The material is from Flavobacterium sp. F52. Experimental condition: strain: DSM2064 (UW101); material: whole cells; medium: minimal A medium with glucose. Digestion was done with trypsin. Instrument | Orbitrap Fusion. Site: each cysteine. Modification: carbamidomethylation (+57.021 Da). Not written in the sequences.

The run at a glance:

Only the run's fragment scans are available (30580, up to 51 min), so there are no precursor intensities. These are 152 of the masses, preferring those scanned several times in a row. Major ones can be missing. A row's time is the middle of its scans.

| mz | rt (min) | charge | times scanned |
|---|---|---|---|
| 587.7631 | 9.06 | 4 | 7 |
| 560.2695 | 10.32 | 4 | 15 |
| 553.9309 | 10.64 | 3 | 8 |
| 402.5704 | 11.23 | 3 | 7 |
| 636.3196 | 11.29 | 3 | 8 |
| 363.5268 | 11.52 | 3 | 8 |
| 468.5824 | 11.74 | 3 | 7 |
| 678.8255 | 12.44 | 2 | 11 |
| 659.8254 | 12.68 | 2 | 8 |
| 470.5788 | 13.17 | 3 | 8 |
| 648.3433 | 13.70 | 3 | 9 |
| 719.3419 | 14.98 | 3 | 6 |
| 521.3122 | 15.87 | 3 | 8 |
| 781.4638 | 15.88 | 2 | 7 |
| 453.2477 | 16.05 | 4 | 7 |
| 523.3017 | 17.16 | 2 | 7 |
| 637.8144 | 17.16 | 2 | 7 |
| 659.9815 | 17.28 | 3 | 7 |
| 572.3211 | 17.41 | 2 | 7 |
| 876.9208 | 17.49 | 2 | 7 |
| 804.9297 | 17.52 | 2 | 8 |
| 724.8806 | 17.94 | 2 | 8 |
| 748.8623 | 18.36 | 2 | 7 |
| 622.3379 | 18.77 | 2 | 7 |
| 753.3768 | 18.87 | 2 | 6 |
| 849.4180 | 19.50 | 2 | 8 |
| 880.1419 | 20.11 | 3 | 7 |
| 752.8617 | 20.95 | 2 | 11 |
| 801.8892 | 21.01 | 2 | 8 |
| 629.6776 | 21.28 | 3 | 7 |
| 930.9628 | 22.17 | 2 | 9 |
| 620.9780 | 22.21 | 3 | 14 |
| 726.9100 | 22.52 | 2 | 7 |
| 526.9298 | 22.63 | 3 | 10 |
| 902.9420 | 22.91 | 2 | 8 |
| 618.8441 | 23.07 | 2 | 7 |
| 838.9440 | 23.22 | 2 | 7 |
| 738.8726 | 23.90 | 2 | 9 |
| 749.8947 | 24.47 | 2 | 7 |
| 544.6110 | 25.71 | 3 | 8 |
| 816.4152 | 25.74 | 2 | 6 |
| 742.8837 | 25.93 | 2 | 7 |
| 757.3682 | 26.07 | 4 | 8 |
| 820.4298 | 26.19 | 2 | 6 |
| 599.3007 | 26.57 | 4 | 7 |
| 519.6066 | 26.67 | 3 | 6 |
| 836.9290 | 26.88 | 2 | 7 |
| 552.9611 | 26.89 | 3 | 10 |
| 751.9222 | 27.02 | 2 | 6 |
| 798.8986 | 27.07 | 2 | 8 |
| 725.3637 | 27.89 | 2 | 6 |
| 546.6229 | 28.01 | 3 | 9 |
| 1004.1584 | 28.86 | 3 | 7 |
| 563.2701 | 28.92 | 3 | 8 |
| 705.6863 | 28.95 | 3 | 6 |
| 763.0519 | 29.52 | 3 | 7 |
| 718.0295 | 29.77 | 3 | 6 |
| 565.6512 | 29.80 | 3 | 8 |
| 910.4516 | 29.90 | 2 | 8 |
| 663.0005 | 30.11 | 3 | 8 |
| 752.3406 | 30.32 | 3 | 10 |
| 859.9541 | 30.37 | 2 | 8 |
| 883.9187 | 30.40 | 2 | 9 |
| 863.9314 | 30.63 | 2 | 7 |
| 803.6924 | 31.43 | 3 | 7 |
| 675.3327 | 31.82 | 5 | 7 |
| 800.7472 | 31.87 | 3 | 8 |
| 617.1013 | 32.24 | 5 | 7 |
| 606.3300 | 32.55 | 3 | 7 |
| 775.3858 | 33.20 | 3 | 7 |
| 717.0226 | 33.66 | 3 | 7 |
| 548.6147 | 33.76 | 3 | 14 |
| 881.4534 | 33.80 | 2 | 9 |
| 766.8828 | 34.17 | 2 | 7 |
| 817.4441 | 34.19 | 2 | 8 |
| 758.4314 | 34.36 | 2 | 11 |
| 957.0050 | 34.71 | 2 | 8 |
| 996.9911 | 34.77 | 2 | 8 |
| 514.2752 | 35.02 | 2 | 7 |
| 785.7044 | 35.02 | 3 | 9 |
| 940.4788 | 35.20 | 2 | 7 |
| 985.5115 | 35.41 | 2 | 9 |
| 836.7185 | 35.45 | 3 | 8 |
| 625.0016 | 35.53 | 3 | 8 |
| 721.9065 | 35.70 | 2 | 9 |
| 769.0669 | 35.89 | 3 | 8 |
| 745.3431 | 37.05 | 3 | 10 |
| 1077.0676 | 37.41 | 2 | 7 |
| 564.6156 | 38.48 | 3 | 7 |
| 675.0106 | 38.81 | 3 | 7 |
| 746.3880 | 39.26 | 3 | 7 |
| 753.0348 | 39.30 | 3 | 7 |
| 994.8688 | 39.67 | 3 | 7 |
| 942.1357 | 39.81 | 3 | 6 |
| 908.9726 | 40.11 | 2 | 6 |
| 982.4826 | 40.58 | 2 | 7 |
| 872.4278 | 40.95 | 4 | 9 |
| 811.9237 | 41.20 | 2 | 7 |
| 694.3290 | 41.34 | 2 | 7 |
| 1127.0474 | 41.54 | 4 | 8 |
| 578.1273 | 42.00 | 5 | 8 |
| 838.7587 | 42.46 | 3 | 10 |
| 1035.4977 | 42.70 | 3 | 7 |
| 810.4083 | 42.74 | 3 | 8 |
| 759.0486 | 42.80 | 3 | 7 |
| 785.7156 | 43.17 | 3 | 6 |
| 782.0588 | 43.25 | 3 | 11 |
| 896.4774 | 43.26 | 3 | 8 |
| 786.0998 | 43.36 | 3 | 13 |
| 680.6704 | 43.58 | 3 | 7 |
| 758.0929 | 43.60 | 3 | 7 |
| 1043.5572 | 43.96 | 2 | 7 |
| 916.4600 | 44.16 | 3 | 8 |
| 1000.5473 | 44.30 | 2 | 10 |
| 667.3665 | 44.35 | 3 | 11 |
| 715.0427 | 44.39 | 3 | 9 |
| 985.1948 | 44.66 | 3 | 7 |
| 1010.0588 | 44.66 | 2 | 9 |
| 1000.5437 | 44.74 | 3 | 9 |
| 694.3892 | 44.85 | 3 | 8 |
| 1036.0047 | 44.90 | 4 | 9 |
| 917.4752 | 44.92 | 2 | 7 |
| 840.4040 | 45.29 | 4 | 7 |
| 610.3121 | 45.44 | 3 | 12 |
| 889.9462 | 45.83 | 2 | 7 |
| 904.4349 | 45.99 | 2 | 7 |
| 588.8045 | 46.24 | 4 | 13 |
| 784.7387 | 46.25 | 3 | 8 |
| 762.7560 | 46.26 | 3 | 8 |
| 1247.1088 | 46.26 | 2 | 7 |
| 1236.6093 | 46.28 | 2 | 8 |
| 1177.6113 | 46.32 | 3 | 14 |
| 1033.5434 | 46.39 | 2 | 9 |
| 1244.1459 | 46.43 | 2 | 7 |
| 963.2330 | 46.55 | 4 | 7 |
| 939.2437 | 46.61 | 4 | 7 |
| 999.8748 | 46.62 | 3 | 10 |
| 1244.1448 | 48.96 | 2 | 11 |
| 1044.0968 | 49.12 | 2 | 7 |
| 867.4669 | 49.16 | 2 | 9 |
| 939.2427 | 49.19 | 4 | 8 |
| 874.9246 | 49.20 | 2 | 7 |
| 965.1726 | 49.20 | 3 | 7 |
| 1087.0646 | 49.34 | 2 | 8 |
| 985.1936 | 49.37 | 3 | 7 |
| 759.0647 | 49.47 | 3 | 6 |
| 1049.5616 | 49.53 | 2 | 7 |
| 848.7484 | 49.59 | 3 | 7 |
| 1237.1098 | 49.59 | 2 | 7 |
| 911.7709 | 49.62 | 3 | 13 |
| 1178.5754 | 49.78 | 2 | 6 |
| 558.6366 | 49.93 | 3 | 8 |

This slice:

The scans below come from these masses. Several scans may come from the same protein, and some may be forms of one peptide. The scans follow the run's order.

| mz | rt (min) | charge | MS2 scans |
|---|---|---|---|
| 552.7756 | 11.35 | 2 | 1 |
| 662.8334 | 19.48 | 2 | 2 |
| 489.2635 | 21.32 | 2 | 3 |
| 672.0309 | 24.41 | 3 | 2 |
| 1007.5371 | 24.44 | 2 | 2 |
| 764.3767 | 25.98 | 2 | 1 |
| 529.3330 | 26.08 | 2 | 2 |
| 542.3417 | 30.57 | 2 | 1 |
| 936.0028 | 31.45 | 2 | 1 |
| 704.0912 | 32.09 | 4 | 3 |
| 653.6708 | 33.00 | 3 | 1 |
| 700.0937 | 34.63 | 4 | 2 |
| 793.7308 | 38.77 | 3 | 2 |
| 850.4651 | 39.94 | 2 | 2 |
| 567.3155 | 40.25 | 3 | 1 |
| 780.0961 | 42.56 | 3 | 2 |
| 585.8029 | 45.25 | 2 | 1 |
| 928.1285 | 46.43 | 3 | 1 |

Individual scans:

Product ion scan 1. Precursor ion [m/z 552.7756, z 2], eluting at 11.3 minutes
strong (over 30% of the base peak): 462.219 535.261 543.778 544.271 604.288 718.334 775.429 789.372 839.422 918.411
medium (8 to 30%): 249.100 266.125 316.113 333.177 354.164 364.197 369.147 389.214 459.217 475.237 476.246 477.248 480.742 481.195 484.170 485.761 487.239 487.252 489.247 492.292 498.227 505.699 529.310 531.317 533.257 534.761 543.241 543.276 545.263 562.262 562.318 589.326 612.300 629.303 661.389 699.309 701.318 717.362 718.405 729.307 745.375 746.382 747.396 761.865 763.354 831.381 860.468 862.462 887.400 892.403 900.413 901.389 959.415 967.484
Best match: HQSYLSGNAK, 99%
From: 3-dehydroquinate dehydratase (aroQ, A0A1G5JFZ9, Flavobacterium anhuiense)
Fragment matches: 389.214 = y4, 476.246 = y5, 589.326 = y6, 839.422 = y8, 967.484 = y9, 266.125 = b2, 629.303 = b5, 887.400 = b8, 459.217 = y5-17, 475.237 = y9-18(2+), 249.100 = b2-17, 699.309 = b6-17
Further peaks fit a co-eluting peptide: AGNSGGVATGVSK [z=2] - 562.318 = y6, 661.389 = y7, 718.405 = y8, 775.429 = y9, 862.462 = y10

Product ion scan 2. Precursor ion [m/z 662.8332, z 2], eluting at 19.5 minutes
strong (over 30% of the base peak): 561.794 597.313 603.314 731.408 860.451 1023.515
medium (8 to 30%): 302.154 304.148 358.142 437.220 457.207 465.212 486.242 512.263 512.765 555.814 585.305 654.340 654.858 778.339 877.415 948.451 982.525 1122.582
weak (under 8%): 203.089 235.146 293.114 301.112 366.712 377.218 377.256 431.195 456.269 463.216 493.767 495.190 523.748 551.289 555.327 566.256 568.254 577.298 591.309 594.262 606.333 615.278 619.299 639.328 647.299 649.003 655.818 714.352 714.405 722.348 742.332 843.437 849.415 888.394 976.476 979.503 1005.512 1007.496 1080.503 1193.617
Best match: MAVYEKPEMVK, 99%
From: Protein involved in polysaccharide export, contains SLBB domain of the beta-grasp fold (SAMN02927916_3614, A0ABY0M359, Flavobacterium anhuiense)
Fragment matches: 377.218 = y3, 603.314 = y5, 731.408 = y6, 860.451 = y7, 1023.515 = y8, 512.263 = y8(2+), 1122.582 = y9, 561.794 = y9(2+), 1193.617 = y10, 597.313 = y10(2+), 203.089 = b2, 302.154 = b3, 465.212 = b4, 594.262 = b5, 722.348 = b6, 948.451 = b8, 585.305 = y5-18, 843.437 = y7-17, 1005.512 = y8-18, 437.220 = a4, 293.114 = internal YE, 358.142 = internal PEM, 457.207 = internal PEMV, 463.216 = internal AVYE, 512.765 = y8(2+)+i

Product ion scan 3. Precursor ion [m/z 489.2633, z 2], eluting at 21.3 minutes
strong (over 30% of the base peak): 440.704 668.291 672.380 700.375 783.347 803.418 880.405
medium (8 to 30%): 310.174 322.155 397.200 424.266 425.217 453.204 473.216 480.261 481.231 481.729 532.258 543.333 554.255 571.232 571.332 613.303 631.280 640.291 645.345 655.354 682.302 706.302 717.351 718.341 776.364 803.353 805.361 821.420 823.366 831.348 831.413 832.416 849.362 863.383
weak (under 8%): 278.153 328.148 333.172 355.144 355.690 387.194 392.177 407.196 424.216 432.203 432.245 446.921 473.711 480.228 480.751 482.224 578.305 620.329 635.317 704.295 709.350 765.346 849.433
Best match: RPGIFEMK, 99%
From: Protein involved in polysaccharide export, contains SLBB domain of the beta-grasp fold (SAMN02927916_3614, A0ABY0M359, Flavobacterium anhuiense)
Fragment matches: 278.153 = y2, 407.196 = y3, 554.255 = y4, 821.420 = y7, 424.266 = b4, 571.332 = b5, 700.375 = b6, 831.413 = b7, 803.418 = y7-18, 672.380 = a6, 480.261 = prec-18(2+), 480.751 = prec-17(2+)

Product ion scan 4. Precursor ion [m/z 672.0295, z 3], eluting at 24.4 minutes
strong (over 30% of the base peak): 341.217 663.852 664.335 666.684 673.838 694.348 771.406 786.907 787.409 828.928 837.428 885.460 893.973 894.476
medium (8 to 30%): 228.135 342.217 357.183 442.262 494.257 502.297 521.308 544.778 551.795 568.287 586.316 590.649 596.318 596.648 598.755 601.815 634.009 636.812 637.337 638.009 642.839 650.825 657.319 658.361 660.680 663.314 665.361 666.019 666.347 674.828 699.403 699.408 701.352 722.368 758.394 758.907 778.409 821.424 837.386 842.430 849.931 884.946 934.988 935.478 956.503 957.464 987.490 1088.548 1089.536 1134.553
Best match: NLLTGKGEITSQNHGFAVK, 99%
From: Carbamoyl phosphate synthase small chain (carA, A0AAC9CZY5, Flavobacterium anhuiense)
Fragment matches: 521.308 = y5, 658.361 = y6, 987.490 = y9, 494.257 = y9(2+), 1088.548 = y10, 544.778 = y10(2+), 694.348 = y13(2+), 758.394 = y14(2+), 786.907 = y15(2+), 837.428 = y16(2+), 893.973 = y17(2+), 596.318 = y17(3+), 634.009 = y18(3+), 228.135 = b2, 341.217 = b3, 442.262 = b4, 884.946 = b17(2+), 657.319 = y12-17(2+), 778.409 = y15-17(2+), 828.928 = y16-17(2+), 885.460 = y17-17(2+), 666.019 = prec-18(3+), 666.347 = prec-17(3+), 596.648 = y17(3+)+i, 666.684 = prec-17(3+)+i, 787.409 = y15(2+)+i, 894.476 = y17(2+)+i

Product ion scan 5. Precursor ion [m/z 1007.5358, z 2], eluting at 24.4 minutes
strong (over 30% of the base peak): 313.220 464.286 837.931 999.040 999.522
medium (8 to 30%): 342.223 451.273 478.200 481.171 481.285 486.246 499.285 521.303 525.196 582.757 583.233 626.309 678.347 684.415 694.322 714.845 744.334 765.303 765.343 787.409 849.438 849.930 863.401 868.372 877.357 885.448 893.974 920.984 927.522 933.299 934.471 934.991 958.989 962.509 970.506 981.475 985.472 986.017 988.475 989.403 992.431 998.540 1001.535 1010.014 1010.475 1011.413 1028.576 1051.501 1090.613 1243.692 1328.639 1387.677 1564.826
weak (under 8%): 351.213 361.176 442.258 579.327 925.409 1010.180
The same neutral mass as scan 4, in a different charge state and at about the same time. Recurring here: that scan's b4, y5 and y17(2+).
Best match: NLLTGKGEITSQNHGFAVK, 99%
From: Carbamoyl phosphate synthase small chain (carA, A0AAC9CZY5, Flavobacterium anhuiense)
Fragment matches: 464.286 = y4, 521.303 = y5, 1387.677 = y13, 893.974 = y17(2+), 442.258 = b4, 499.285 = b5, 684.415 = b7, 849.438 = b16(2+), 934.471 = b18(2+), 885.448 = y17-17(2+), 481.285 = b5-18, 313.220 = a3, 998.540 = prec-18(2+), 999.040 = prec-17(2+)

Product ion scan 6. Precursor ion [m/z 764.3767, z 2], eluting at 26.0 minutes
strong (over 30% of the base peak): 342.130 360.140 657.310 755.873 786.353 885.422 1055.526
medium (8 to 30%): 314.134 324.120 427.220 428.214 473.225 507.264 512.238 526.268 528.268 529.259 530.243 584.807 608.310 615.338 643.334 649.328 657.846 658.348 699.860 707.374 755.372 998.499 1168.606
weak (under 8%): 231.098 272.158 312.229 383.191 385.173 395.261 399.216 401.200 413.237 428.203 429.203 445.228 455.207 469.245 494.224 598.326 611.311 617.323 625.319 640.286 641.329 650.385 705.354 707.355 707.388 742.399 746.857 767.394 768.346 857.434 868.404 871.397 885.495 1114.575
Best match: ETEIGIVEMGANHK, 99%
Fragment matches: 469.245 = y4, 526.268 = y5, 657.310 = y6, 786.353 = y7, 885.422 = y8, 998.499 = y9, 1055.526 = y10, 528.268 = y10(2+), 1168.606 = y11, 584.807 = y11(2+), 649.328 = y12(2+), 699.860 = y13(2+), 231.098 = b2, 360.140 = b3, 473.225 = b4, 530.243 = b5, 643.334 = b6, 742.399 = b7, 640.286 = y6-17, 768.346 = y7-18, 385.173 = y7-17(2+), 868.404 = y8-17, 342.130 = b3-18, 455.207 = b4-18, 512.238 = b5-18, 625.319 = b6-18, 445.228 = a4, 755.372 = prec-18(2+), 755.873 = prec-17(2+), 401.200 = internal TEIG, 413.237 = internal EIGI
Further peaks fit a co-eluting peptide: IVVTASVNHVAFNR [z=2] - 312.229 = b3, 507.264 = y4, 857.434 = y7, 1114.575 = y10

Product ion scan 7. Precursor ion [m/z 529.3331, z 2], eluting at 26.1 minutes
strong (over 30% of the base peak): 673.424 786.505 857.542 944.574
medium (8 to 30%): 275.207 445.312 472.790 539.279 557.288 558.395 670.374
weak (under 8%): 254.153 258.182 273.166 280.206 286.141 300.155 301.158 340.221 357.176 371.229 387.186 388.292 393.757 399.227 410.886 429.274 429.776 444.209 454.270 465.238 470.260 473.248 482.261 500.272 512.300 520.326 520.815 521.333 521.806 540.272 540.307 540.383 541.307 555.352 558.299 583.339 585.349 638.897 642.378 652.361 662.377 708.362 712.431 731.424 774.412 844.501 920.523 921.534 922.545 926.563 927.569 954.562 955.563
Best match: ISALDLGIKK, 99%
From: Carbamoyl phosphate synthase small chain (carA, A0AAC9CZY5, Flavobacterium anhuiense)
Fragment matches: 275.207 = y2, 388.292 = y3, 445.312 = y4, 558.395 = y5, 673.424 = y6, 786.505 = y7, 393.757 = y7(2+), 857.542 = y8, 429.274 = y8(2+), 944.574 = y9, 472.790 = y9(2+), 500.272 = b5, 670.374 = b7, 258.182 = y2-17, 926.563 = y9-18, 482.261 = b5-18, 652.361 = b7-18, 642.378 = a7, 520.326 = prec-18(2+), 520.815 = prec-17(2+), 286.141 = internal DLG, 300.155 = internal ALD, 387.186 = internal SALD, 429.776 = y8(2+)+i, 927.569 = y9-18+i

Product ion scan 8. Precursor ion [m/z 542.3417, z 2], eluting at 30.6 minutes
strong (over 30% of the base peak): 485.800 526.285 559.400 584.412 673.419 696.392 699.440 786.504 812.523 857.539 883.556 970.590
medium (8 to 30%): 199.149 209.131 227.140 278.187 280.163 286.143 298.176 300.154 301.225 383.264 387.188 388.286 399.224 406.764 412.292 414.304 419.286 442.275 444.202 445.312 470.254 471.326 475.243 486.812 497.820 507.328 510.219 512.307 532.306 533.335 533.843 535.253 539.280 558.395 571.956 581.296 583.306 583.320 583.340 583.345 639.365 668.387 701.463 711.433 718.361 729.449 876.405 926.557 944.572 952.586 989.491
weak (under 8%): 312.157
Best match: unknown

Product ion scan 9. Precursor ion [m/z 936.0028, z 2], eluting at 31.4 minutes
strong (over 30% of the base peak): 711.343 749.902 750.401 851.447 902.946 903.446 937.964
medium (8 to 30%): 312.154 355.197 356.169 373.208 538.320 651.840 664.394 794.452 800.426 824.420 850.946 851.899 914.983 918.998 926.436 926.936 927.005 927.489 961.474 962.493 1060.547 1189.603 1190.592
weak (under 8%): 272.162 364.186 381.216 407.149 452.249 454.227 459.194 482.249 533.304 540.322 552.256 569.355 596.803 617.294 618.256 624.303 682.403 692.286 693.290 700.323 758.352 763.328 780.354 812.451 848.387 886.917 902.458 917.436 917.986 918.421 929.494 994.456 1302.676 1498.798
Best match: AVTTPVIEVHISNTYAR, 99%
From: 3-dehydroquinate dehydratase (aroQ, A0A1G5JFZ9, Flavobacterium anhuiense)
Fragment matches: 624.303 = y5, 711.343 = y6, 824.420 = y7, 961.474 = y8, 1060.547 = y9, 1189.603 = y10, 1302.676 = y11, 651.840 = y11(2+), 1498.798 = y13, 749.902 = y13(2+), 800.426 = y14(2+), 850.946 = y15(2+), 272.162 = b3, 373.208 = b4, 682.403 = b7, 355.197 = b4-18, 452.249 = b5-18, 664.394 = b7-18, 927.005 = prec-18(2+), 927.489 = prec-17(2+), 538.320 = internal PVIEV, 750.401 = y13(2+)+i, 851.447 = y15(2+)+i

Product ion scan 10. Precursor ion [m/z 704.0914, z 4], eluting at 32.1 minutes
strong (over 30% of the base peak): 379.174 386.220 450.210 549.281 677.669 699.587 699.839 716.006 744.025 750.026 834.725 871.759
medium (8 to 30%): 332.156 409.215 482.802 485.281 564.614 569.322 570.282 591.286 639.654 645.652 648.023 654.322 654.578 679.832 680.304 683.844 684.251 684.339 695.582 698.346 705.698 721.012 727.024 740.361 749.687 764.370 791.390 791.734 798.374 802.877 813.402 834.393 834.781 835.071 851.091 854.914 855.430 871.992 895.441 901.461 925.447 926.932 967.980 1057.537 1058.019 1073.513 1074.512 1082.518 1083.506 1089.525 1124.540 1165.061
Best match: EALEGHPELELTHIHLNDDTVAGM(+15.99)R, 90%
From: Carbamoyl phosphate synthase small chain (carA, A0AAC9CZY5, Flavobacterium anhuiense)
Fragment matches: 379.174 = y3, 450.210 = y4, 549.281 = y5, 798.374 = y14(2+), 854.914 = y15(2+), 570.282 = y15(3+), 871.759 = y23(3+), 895.441 = y24(3+), 1082.518 = b19(2+), 485.281 = y5-64, 901.461 = b16-18(2+), 1073.513 = b19-18(2+), 1124.540 = b20-17(2+), 699.587 = prec-18(4+), 699.839 = prec-17(4+)

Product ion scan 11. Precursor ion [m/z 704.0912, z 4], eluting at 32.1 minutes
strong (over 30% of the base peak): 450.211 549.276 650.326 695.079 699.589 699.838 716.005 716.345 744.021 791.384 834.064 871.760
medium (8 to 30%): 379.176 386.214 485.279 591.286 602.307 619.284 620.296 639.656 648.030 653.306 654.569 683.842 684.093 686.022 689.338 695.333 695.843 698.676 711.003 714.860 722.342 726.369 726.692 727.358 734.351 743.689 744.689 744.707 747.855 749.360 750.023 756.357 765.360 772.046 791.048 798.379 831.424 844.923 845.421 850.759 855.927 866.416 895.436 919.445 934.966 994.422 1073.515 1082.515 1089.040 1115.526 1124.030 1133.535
The same precursor as scan 10 and at about the same time. Recurring here: that scan's b19(2+), y3, y4, y5, y14(2+), y23(3+) and y24(3+).
Best match: EALEGHPELELTHIHLNDDTVAGM(+15.99)R, 99%
From: Carbamoyl phosphate synthase small chain (carA, A0AAC9CZY5, Flavobacterium anhuiense)
Fragment matches: 379.176 = y3, 450.211 = y4, 549.276 = y5, 650.326 = y6, 765.360 = y7, 994.422 = y9, 747.855 = y13(2+), 798.379 = y14(2+), 919.445 = y16(2+), 1089.040 = y19(2+), 726.369 = y19(3+), 772.046 = y20(3+), 791.048 = y21(3+), 834.064 = y22(3+), 871.760 = y23(3+), 895.436 = y24(3+), 734.351 = b7, 1082.515 = b19(2+), 386.214 = y4-64, 485.279 = y5-64, 619.284 = b6-18, 716.345 = b7-18, 844.923 = b15-18(2+), 1073.515 = b19-18(2+), 1124.030 = b20-18(2+), 699.589 = prec-18(4+), 699.838 = prec-17(4+), 845.421 = b15-18(2+)+i

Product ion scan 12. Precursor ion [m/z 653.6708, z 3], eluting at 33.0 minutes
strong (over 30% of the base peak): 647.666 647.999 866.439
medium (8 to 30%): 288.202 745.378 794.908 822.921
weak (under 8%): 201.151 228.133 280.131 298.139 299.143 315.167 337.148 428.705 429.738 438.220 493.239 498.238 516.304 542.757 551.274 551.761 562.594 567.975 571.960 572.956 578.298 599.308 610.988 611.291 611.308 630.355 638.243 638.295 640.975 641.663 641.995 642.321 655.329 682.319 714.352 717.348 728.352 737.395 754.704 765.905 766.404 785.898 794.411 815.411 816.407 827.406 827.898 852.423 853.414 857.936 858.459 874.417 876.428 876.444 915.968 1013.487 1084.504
Best match: QVSGGGGRPSFAIDNLDIR, 99%
Fragment matches: 288.202 = y2, 516.304 = y4, 630.355 = y5, 745.378 = y6, 858.459 = y7, 429.738 = y7(2+), 737.395 = y13(2+), 765.905 = y14(2+), 794.411 = y15(2+), 822.921 = y16(2+), 866.439 = y17(2+), 915.968 = y18(2+), 610.988 = y18(3+), 228.133 = b2, 315.167 = b3, 551.274 = b12(2+), 728.352 = y6-17, 785.898 = y15-17(2+), 857.936 = y17-17(2+), 298.139 = b3-17, 682.319 = b8-17, 1013.487 = b11-17, 1084.504 = b12-17, 542.757 = b12-17(2+), 599.308 = b13-17(2+), 827.406 = b17-18(2+), 827.898 = b17-17(2+), 647.666 = prec-18(3+), 647.999 = prec-17(3+), 766.404 = y14(2+)+i, 794.908 = y15(2+)+i

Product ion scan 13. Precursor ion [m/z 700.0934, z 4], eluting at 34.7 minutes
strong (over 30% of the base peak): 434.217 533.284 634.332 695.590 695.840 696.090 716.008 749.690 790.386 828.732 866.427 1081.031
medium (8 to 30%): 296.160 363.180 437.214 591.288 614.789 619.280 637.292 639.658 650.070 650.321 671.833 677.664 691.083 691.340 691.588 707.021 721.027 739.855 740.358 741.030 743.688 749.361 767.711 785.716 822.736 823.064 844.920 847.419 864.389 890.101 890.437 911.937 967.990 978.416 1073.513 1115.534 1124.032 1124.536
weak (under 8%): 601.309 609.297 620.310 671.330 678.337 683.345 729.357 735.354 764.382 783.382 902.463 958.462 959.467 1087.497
Compared with scan 11, this peptide measures about 15.99 Da lighter. Moved by the same mass: scan 11's y3 to 363.180, y4 to 434.217, y5 to 533.284, y6 to 634.332, y7 to 749.361.
Best match: EALEGHPELELTHIHLNDDTVAGMR, 99%
From: Carbamoyl phosphate synthase small chain (carA, A0AAC9CZY5, Flavobacterium anhuiense)
Fragment matches: 363.180 = y3, 434.217 = y4, 533.284 = y5, 634.332 = y6, 749.361 = y7, 864.389 = y8, 978.416 = y9, 614.789 = y11(2+), 671.330 = y12(2+), 739.855 = y13(2+), 790.386 = y14(2+), 967.990 = y17(2+), 1081.031 = y19(2+), 721.027 = y19(3+), 785.716 = y21(3+), 828.732 = y22(3+), 866.427 = y23(3+), 650.070 = y23(4+), 890.101 = y24(3+), 637.292 = b6, 1073.513 = y10-18, 959.467 = y17-17(2+), 296.160 = b3-18, 619.280 = b6-18, 958.462 = b9-18, 1087.497 = b10-18, 844.920 = b15-18(2+), 1124.032 = b20-18(2+), 1124.536 = b20-17(2+), 609.297 = a6, 695.590 = prec-18(4+), 695.840 = prec-17(4+), 437.214 = internal LEGH, 650.321 = y23(4+)+i, 696.090 = prec-17(4+)+i, 890.437 = y24(3+)+i

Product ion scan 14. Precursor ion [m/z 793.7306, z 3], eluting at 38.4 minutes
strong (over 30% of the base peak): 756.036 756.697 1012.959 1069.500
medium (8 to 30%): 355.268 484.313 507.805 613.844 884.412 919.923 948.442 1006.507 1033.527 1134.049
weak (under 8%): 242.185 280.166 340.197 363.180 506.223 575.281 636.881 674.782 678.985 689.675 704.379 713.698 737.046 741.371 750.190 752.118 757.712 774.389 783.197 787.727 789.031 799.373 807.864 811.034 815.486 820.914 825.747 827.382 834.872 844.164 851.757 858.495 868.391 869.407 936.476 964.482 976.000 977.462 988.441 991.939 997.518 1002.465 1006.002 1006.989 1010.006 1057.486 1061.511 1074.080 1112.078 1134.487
Best match: IKIEGAVFRPDYYSFTEGMR, 99%
From: Protein involved in polysaccharide export, contains SLBB domain of the beta-grasp fold (SAMN02927916_3614, A0ABY0M359, Flavobacterium anhuiense)
Fragment matches: 363.180 = y3, 834.872 = y13(2+), 884.412 = y14(2+), 919.923 = y15(2+), 948.442 = y16(2+), 1012.959 = y17(2+), 1069.500 = y18(2+), 756.036 = y19(3+), 242.185 = b2, 355.268 = b3, 484.313 = b4, 858.495 = b8, 507.805 = b9(2+), 613.844 = b11(2+), 674.782 = y11-17(2+), 787.727 = prec-18(3+)

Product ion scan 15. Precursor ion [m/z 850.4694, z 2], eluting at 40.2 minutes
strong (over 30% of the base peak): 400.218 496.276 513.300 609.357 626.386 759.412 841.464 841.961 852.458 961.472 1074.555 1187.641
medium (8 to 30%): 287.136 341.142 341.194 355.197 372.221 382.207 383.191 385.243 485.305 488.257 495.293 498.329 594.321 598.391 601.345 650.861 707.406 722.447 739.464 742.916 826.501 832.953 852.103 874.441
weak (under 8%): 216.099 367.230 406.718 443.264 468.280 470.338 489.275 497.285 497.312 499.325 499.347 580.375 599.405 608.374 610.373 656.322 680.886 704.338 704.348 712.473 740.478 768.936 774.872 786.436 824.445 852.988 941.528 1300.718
Best match: QSAILLLSDGTIFHGK, 99%
From: Carbamoyl phosphate synthase small chain (carA, A0AAC9CZY5, Flavobacterium anhuiense)
Fragment matches: 341.194 = y3, 488.257 = y4, 601.345 = y5, 759.412 = y7, 874.441 = y8, 961.472 = y9, 1074.555 = y10, 1187.641 = y11, 594.321 = y11(2+), 1300.718 = y12, 650.861 = y12(2+), 707.406 = y13(2+), 742.916 = y14(2+), 786.436 = y15(2+), 216.099 = b2, 287.136 = b3, 400.218 = b4, 513.300 = b5, 626.386 = b6, 739.464 = b7, 826.501 = b8, 941.528 = b9, 382.207 = b4-18, 383.191 = b4-17, 495.293 = b5-18, 496.276 = b5-17, 608.374 = b6-18, 609.357 = b6-17, 722.447 = b7-17, 372.221 = a4, 485.305 = a5, 598.391 = a6, 841.464 = prec-18(2+), 841.961 = prec-17(2+), 385.243 = internal SAIL

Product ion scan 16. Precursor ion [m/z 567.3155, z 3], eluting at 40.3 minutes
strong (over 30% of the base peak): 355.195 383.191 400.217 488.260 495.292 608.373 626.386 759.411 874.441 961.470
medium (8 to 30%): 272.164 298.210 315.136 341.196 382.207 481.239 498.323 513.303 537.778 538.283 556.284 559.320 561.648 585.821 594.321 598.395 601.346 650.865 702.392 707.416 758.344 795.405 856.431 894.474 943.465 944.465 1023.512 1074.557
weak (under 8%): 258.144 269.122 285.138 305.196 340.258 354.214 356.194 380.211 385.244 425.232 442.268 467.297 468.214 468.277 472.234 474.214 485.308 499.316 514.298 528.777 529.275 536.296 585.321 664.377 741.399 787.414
The same neutral mass as scan 15, in a different charge state and at about the same time. The peaks in common include scan 15's y4, y5, y7, y8, y9, y10, y11(2+) and y12(2+).
Best match: QSAILLLSDGTIFHGK, 99%
From: Carbamoyl phosphate synthase small chain (carA, A0AAC9CZY5, Flavobacterium anhuiense)
Fragment matches: 341.196 = y3, 488.260 = y4, 601.346 = y5, 702.392 = y6, 759.411 = y7, 380.211 = y7(2+), 874.441 = y8, 961.470 = y9, 481.239 = y9(2+), 1074.557 = y10, 537.778 = y10(2+), 594.321 = y11(2+), 650.865 = y12(2+), 400.217 = b4, 513.303 = b5, 626.386 = b6, 741.399 = y7-18, 856.431 = y8-18, 943.465 = y9-18, 472.234 = y9-18(2+), 528.777 = y10-18(2+), 585.321 = y11-18(2+), 269.122 = b3-18, 382.207 = b4-18, 383.191 = b4-17, 495.292 = b5-18, 608.373 = b6-18, 485.308 = a5, 598.395 = a6, 561.648 = prec-17(3+), 298.210 = internal AIL, 340.258 = internal ILL, 385.244 = internal SAIL, 529.275 = y10-18(2+)+i

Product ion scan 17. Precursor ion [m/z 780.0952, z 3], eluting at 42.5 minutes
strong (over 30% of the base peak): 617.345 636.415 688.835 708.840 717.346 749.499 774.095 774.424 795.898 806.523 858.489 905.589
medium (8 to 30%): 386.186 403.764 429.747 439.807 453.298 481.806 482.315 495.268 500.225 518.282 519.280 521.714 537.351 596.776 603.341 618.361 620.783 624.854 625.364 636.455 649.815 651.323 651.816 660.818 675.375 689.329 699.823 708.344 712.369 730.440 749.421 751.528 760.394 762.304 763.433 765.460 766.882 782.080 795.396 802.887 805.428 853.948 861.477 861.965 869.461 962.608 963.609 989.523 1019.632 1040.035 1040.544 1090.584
Best match: GRLPLVLGVGGNN(+0.98)TMQIVEELK, 50%; alternatively GRLPLVLGVGGN(+0.98)NTMQIVEELK, 45%
The doubt is over which residue is modified.
From: 4-hydroxy-tetrahydrodipicolinate synthase (dapA, A0A444VSP4, Flavobacterium anhuiense)
Fragment matches for the first candidate: 518.282 = y4, 617.345 = y5, 730.440 = y6, 858.489 = y7, 429.747 = y7(2+), 989.523 = y8, 495.268 = y8(2+), 1090.584 = y9, 688.835 = y12(2+), 717.346 = y13(2+), 766.882 = y14(2+), 795.396 = y15(2+), 537.351 = b5, 636.415 = b6, 749.499 = b7, 806.523 = b8, 403.764 = b8(2+), 905.589 = b9, 453.298 = b9(2+), 962.608 = b10, 481.806 = b10(2+), 1019.632 = b11, 624.854 = b13(2+), 675.375 = b14(2+), 861.477 = b17(2+), 1040.035 = b20(2+), 651.323 = y11-18(2+), 651.816 = y11-17(2+), 708.344 = y13-18(2+), 708.840 = y13-17(2+), 774.095 = prec-18(3+), 774.424 = prec-17(3+), 795.898 = y15(2+)+i, 1040.544 = b20(2+)+i

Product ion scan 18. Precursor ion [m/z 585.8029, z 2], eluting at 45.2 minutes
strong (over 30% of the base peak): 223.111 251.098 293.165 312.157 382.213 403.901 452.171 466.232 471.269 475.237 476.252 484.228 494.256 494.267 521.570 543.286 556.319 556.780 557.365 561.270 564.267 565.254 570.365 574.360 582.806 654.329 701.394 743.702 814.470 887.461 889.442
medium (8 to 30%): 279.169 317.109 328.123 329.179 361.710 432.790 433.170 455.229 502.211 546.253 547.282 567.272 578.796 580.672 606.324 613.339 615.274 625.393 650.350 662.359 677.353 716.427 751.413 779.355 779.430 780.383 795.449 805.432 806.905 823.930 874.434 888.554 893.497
Best match: SYELAIQSFL, 90%
From: 3-dehydroquinate dehydratase (aroQ, A0A1G5JFZ9, Flavobacterium anhuiense)
Fragment matches: 279.169 = y2, 494.256 = y4, 251.098 = b2, 564.267 = b5, 677.353 = b6, 476.252 = y4-18, 546.253 = b5-18, 874.434 = b8-18, 223.111 = a2

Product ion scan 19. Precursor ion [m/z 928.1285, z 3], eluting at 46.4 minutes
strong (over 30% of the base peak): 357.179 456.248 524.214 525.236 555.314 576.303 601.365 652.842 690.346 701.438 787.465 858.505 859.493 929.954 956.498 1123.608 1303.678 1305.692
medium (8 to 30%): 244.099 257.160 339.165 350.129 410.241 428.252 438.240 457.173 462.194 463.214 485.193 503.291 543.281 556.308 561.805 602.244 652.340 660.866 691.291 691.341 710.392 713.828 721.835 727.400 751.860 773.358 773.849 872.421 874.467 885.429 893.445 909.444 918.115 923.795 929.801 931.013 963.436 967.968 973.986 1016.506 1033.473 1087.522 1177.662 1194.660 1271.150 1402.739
Best match: FSDLLNFASGFNEFAYTASVNVLQK, 90%
From: Protein involved in polysaccharide export, contains SLBB domain of the beta-grasp fold (SAMN02927916_3614, A0ABY0M359, Flavobacterium anhuiense)
Fragment matches: 601.365 = y5, 787.465 = y7, 858.505 = y8, 561.805 = y10(2+), 350.129 = b3, 463.214 = b4, 576.303 = b5, 690.346 = b6, 257.160 = y2-18, 885.429 = y16-18(2+)

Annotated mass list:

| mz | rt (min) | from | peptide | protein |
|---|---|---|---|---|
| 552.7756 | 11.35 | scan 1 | HQSYLSGNAK | aroQ |
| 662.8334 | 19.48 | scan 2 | MAVYEKPEMVK | Protein involved in polysaccharide export, contains SLBB domain of the beta-grasp fold (A0ABY0M359) |
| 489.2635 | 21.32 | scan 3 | RPGIFEMK | Protein involved in polysaccharide export, contains SLBB domain of the beta-grasp fold (A0ABY0M359) |
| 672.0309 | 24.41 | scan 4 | NLLTGKGEITSQNHGFAVK | carA |
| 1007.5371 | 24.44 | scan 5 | NLLTGKGEITSQNHGFAVK | carA |
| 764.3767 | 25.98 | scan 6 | ETEIGIVEMGANHK | - |
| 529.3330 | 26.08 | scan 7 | ISALDLGIKK | carA |
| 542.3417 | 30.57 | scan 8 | no label | - |
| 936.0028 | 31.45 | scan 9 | AVTTPVIEVHISNTYAR | aroQ |
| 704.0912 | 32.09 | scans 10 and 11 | EALEGHPELELTHIHLNDDTVAGM(+15.99)R | carA |
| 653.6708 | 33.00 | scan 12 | QVSGGGGRPSFAIDNLDIR | - |
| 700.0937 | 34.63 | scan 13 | EALEGHPELELTHIHLNDDTVAGMR | carA |
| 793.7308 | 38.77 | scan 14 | IKIEGAVFRPDYYSFTEGMR | Protein involved in polysaccharide export, contains SLBB domain of the beta-grasp fold (A0ABY0M359) |
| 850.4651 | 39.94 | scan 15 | QSAILLLSDGTIFHGK | carA |
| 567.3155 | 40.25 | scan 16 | QSAILLLSDGTIFHGK | carA |
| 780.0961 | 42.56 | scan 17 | GRLPLVLGVGGNN(+0.98)TMQIVEELK (site uncertain) | dapA |
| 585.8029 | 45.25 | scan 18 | SYELAIQSFL | aroQ |
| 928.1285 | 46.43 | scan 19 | FSDLLNFASGFNEFAYTASVNVLQK | Protein involved in polysaccharide export, contains SLBB domain of the beta-grasp fold (A0ABY0M359) |

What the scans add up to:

- Scans 1, 9 and 18: 3 peptides of 3-dehydroquinate dehydratase (aroQ, A0A1G5JFZ9, Flavobacterium anhuiense). These scans cover residues 88-104, 109-118 and 128-137 of its 137 residues.
- Scans 2, 3, 14 and 19: 4 peptides of Protein involved in polysaccharide export, contains SLBB domain of the beta-grasp fold (SAMN02927916_3614, A0ABY0M359, Flavobacterium anhuiense). These scans cover residues 328-335, 340-364, 403-422 and 582-592 of its 831 residues.
- Scans 4, 5, 7, 10, 11, 13, 15 and 16: 4 peptides of Carbamoyl phosphate synthase small chain (carA, A0AAC9CZY5, Flavobacterium anhuiense). These scans cover residues 7-22, 182-191, 287-305 and 307-331 of its 369 residues.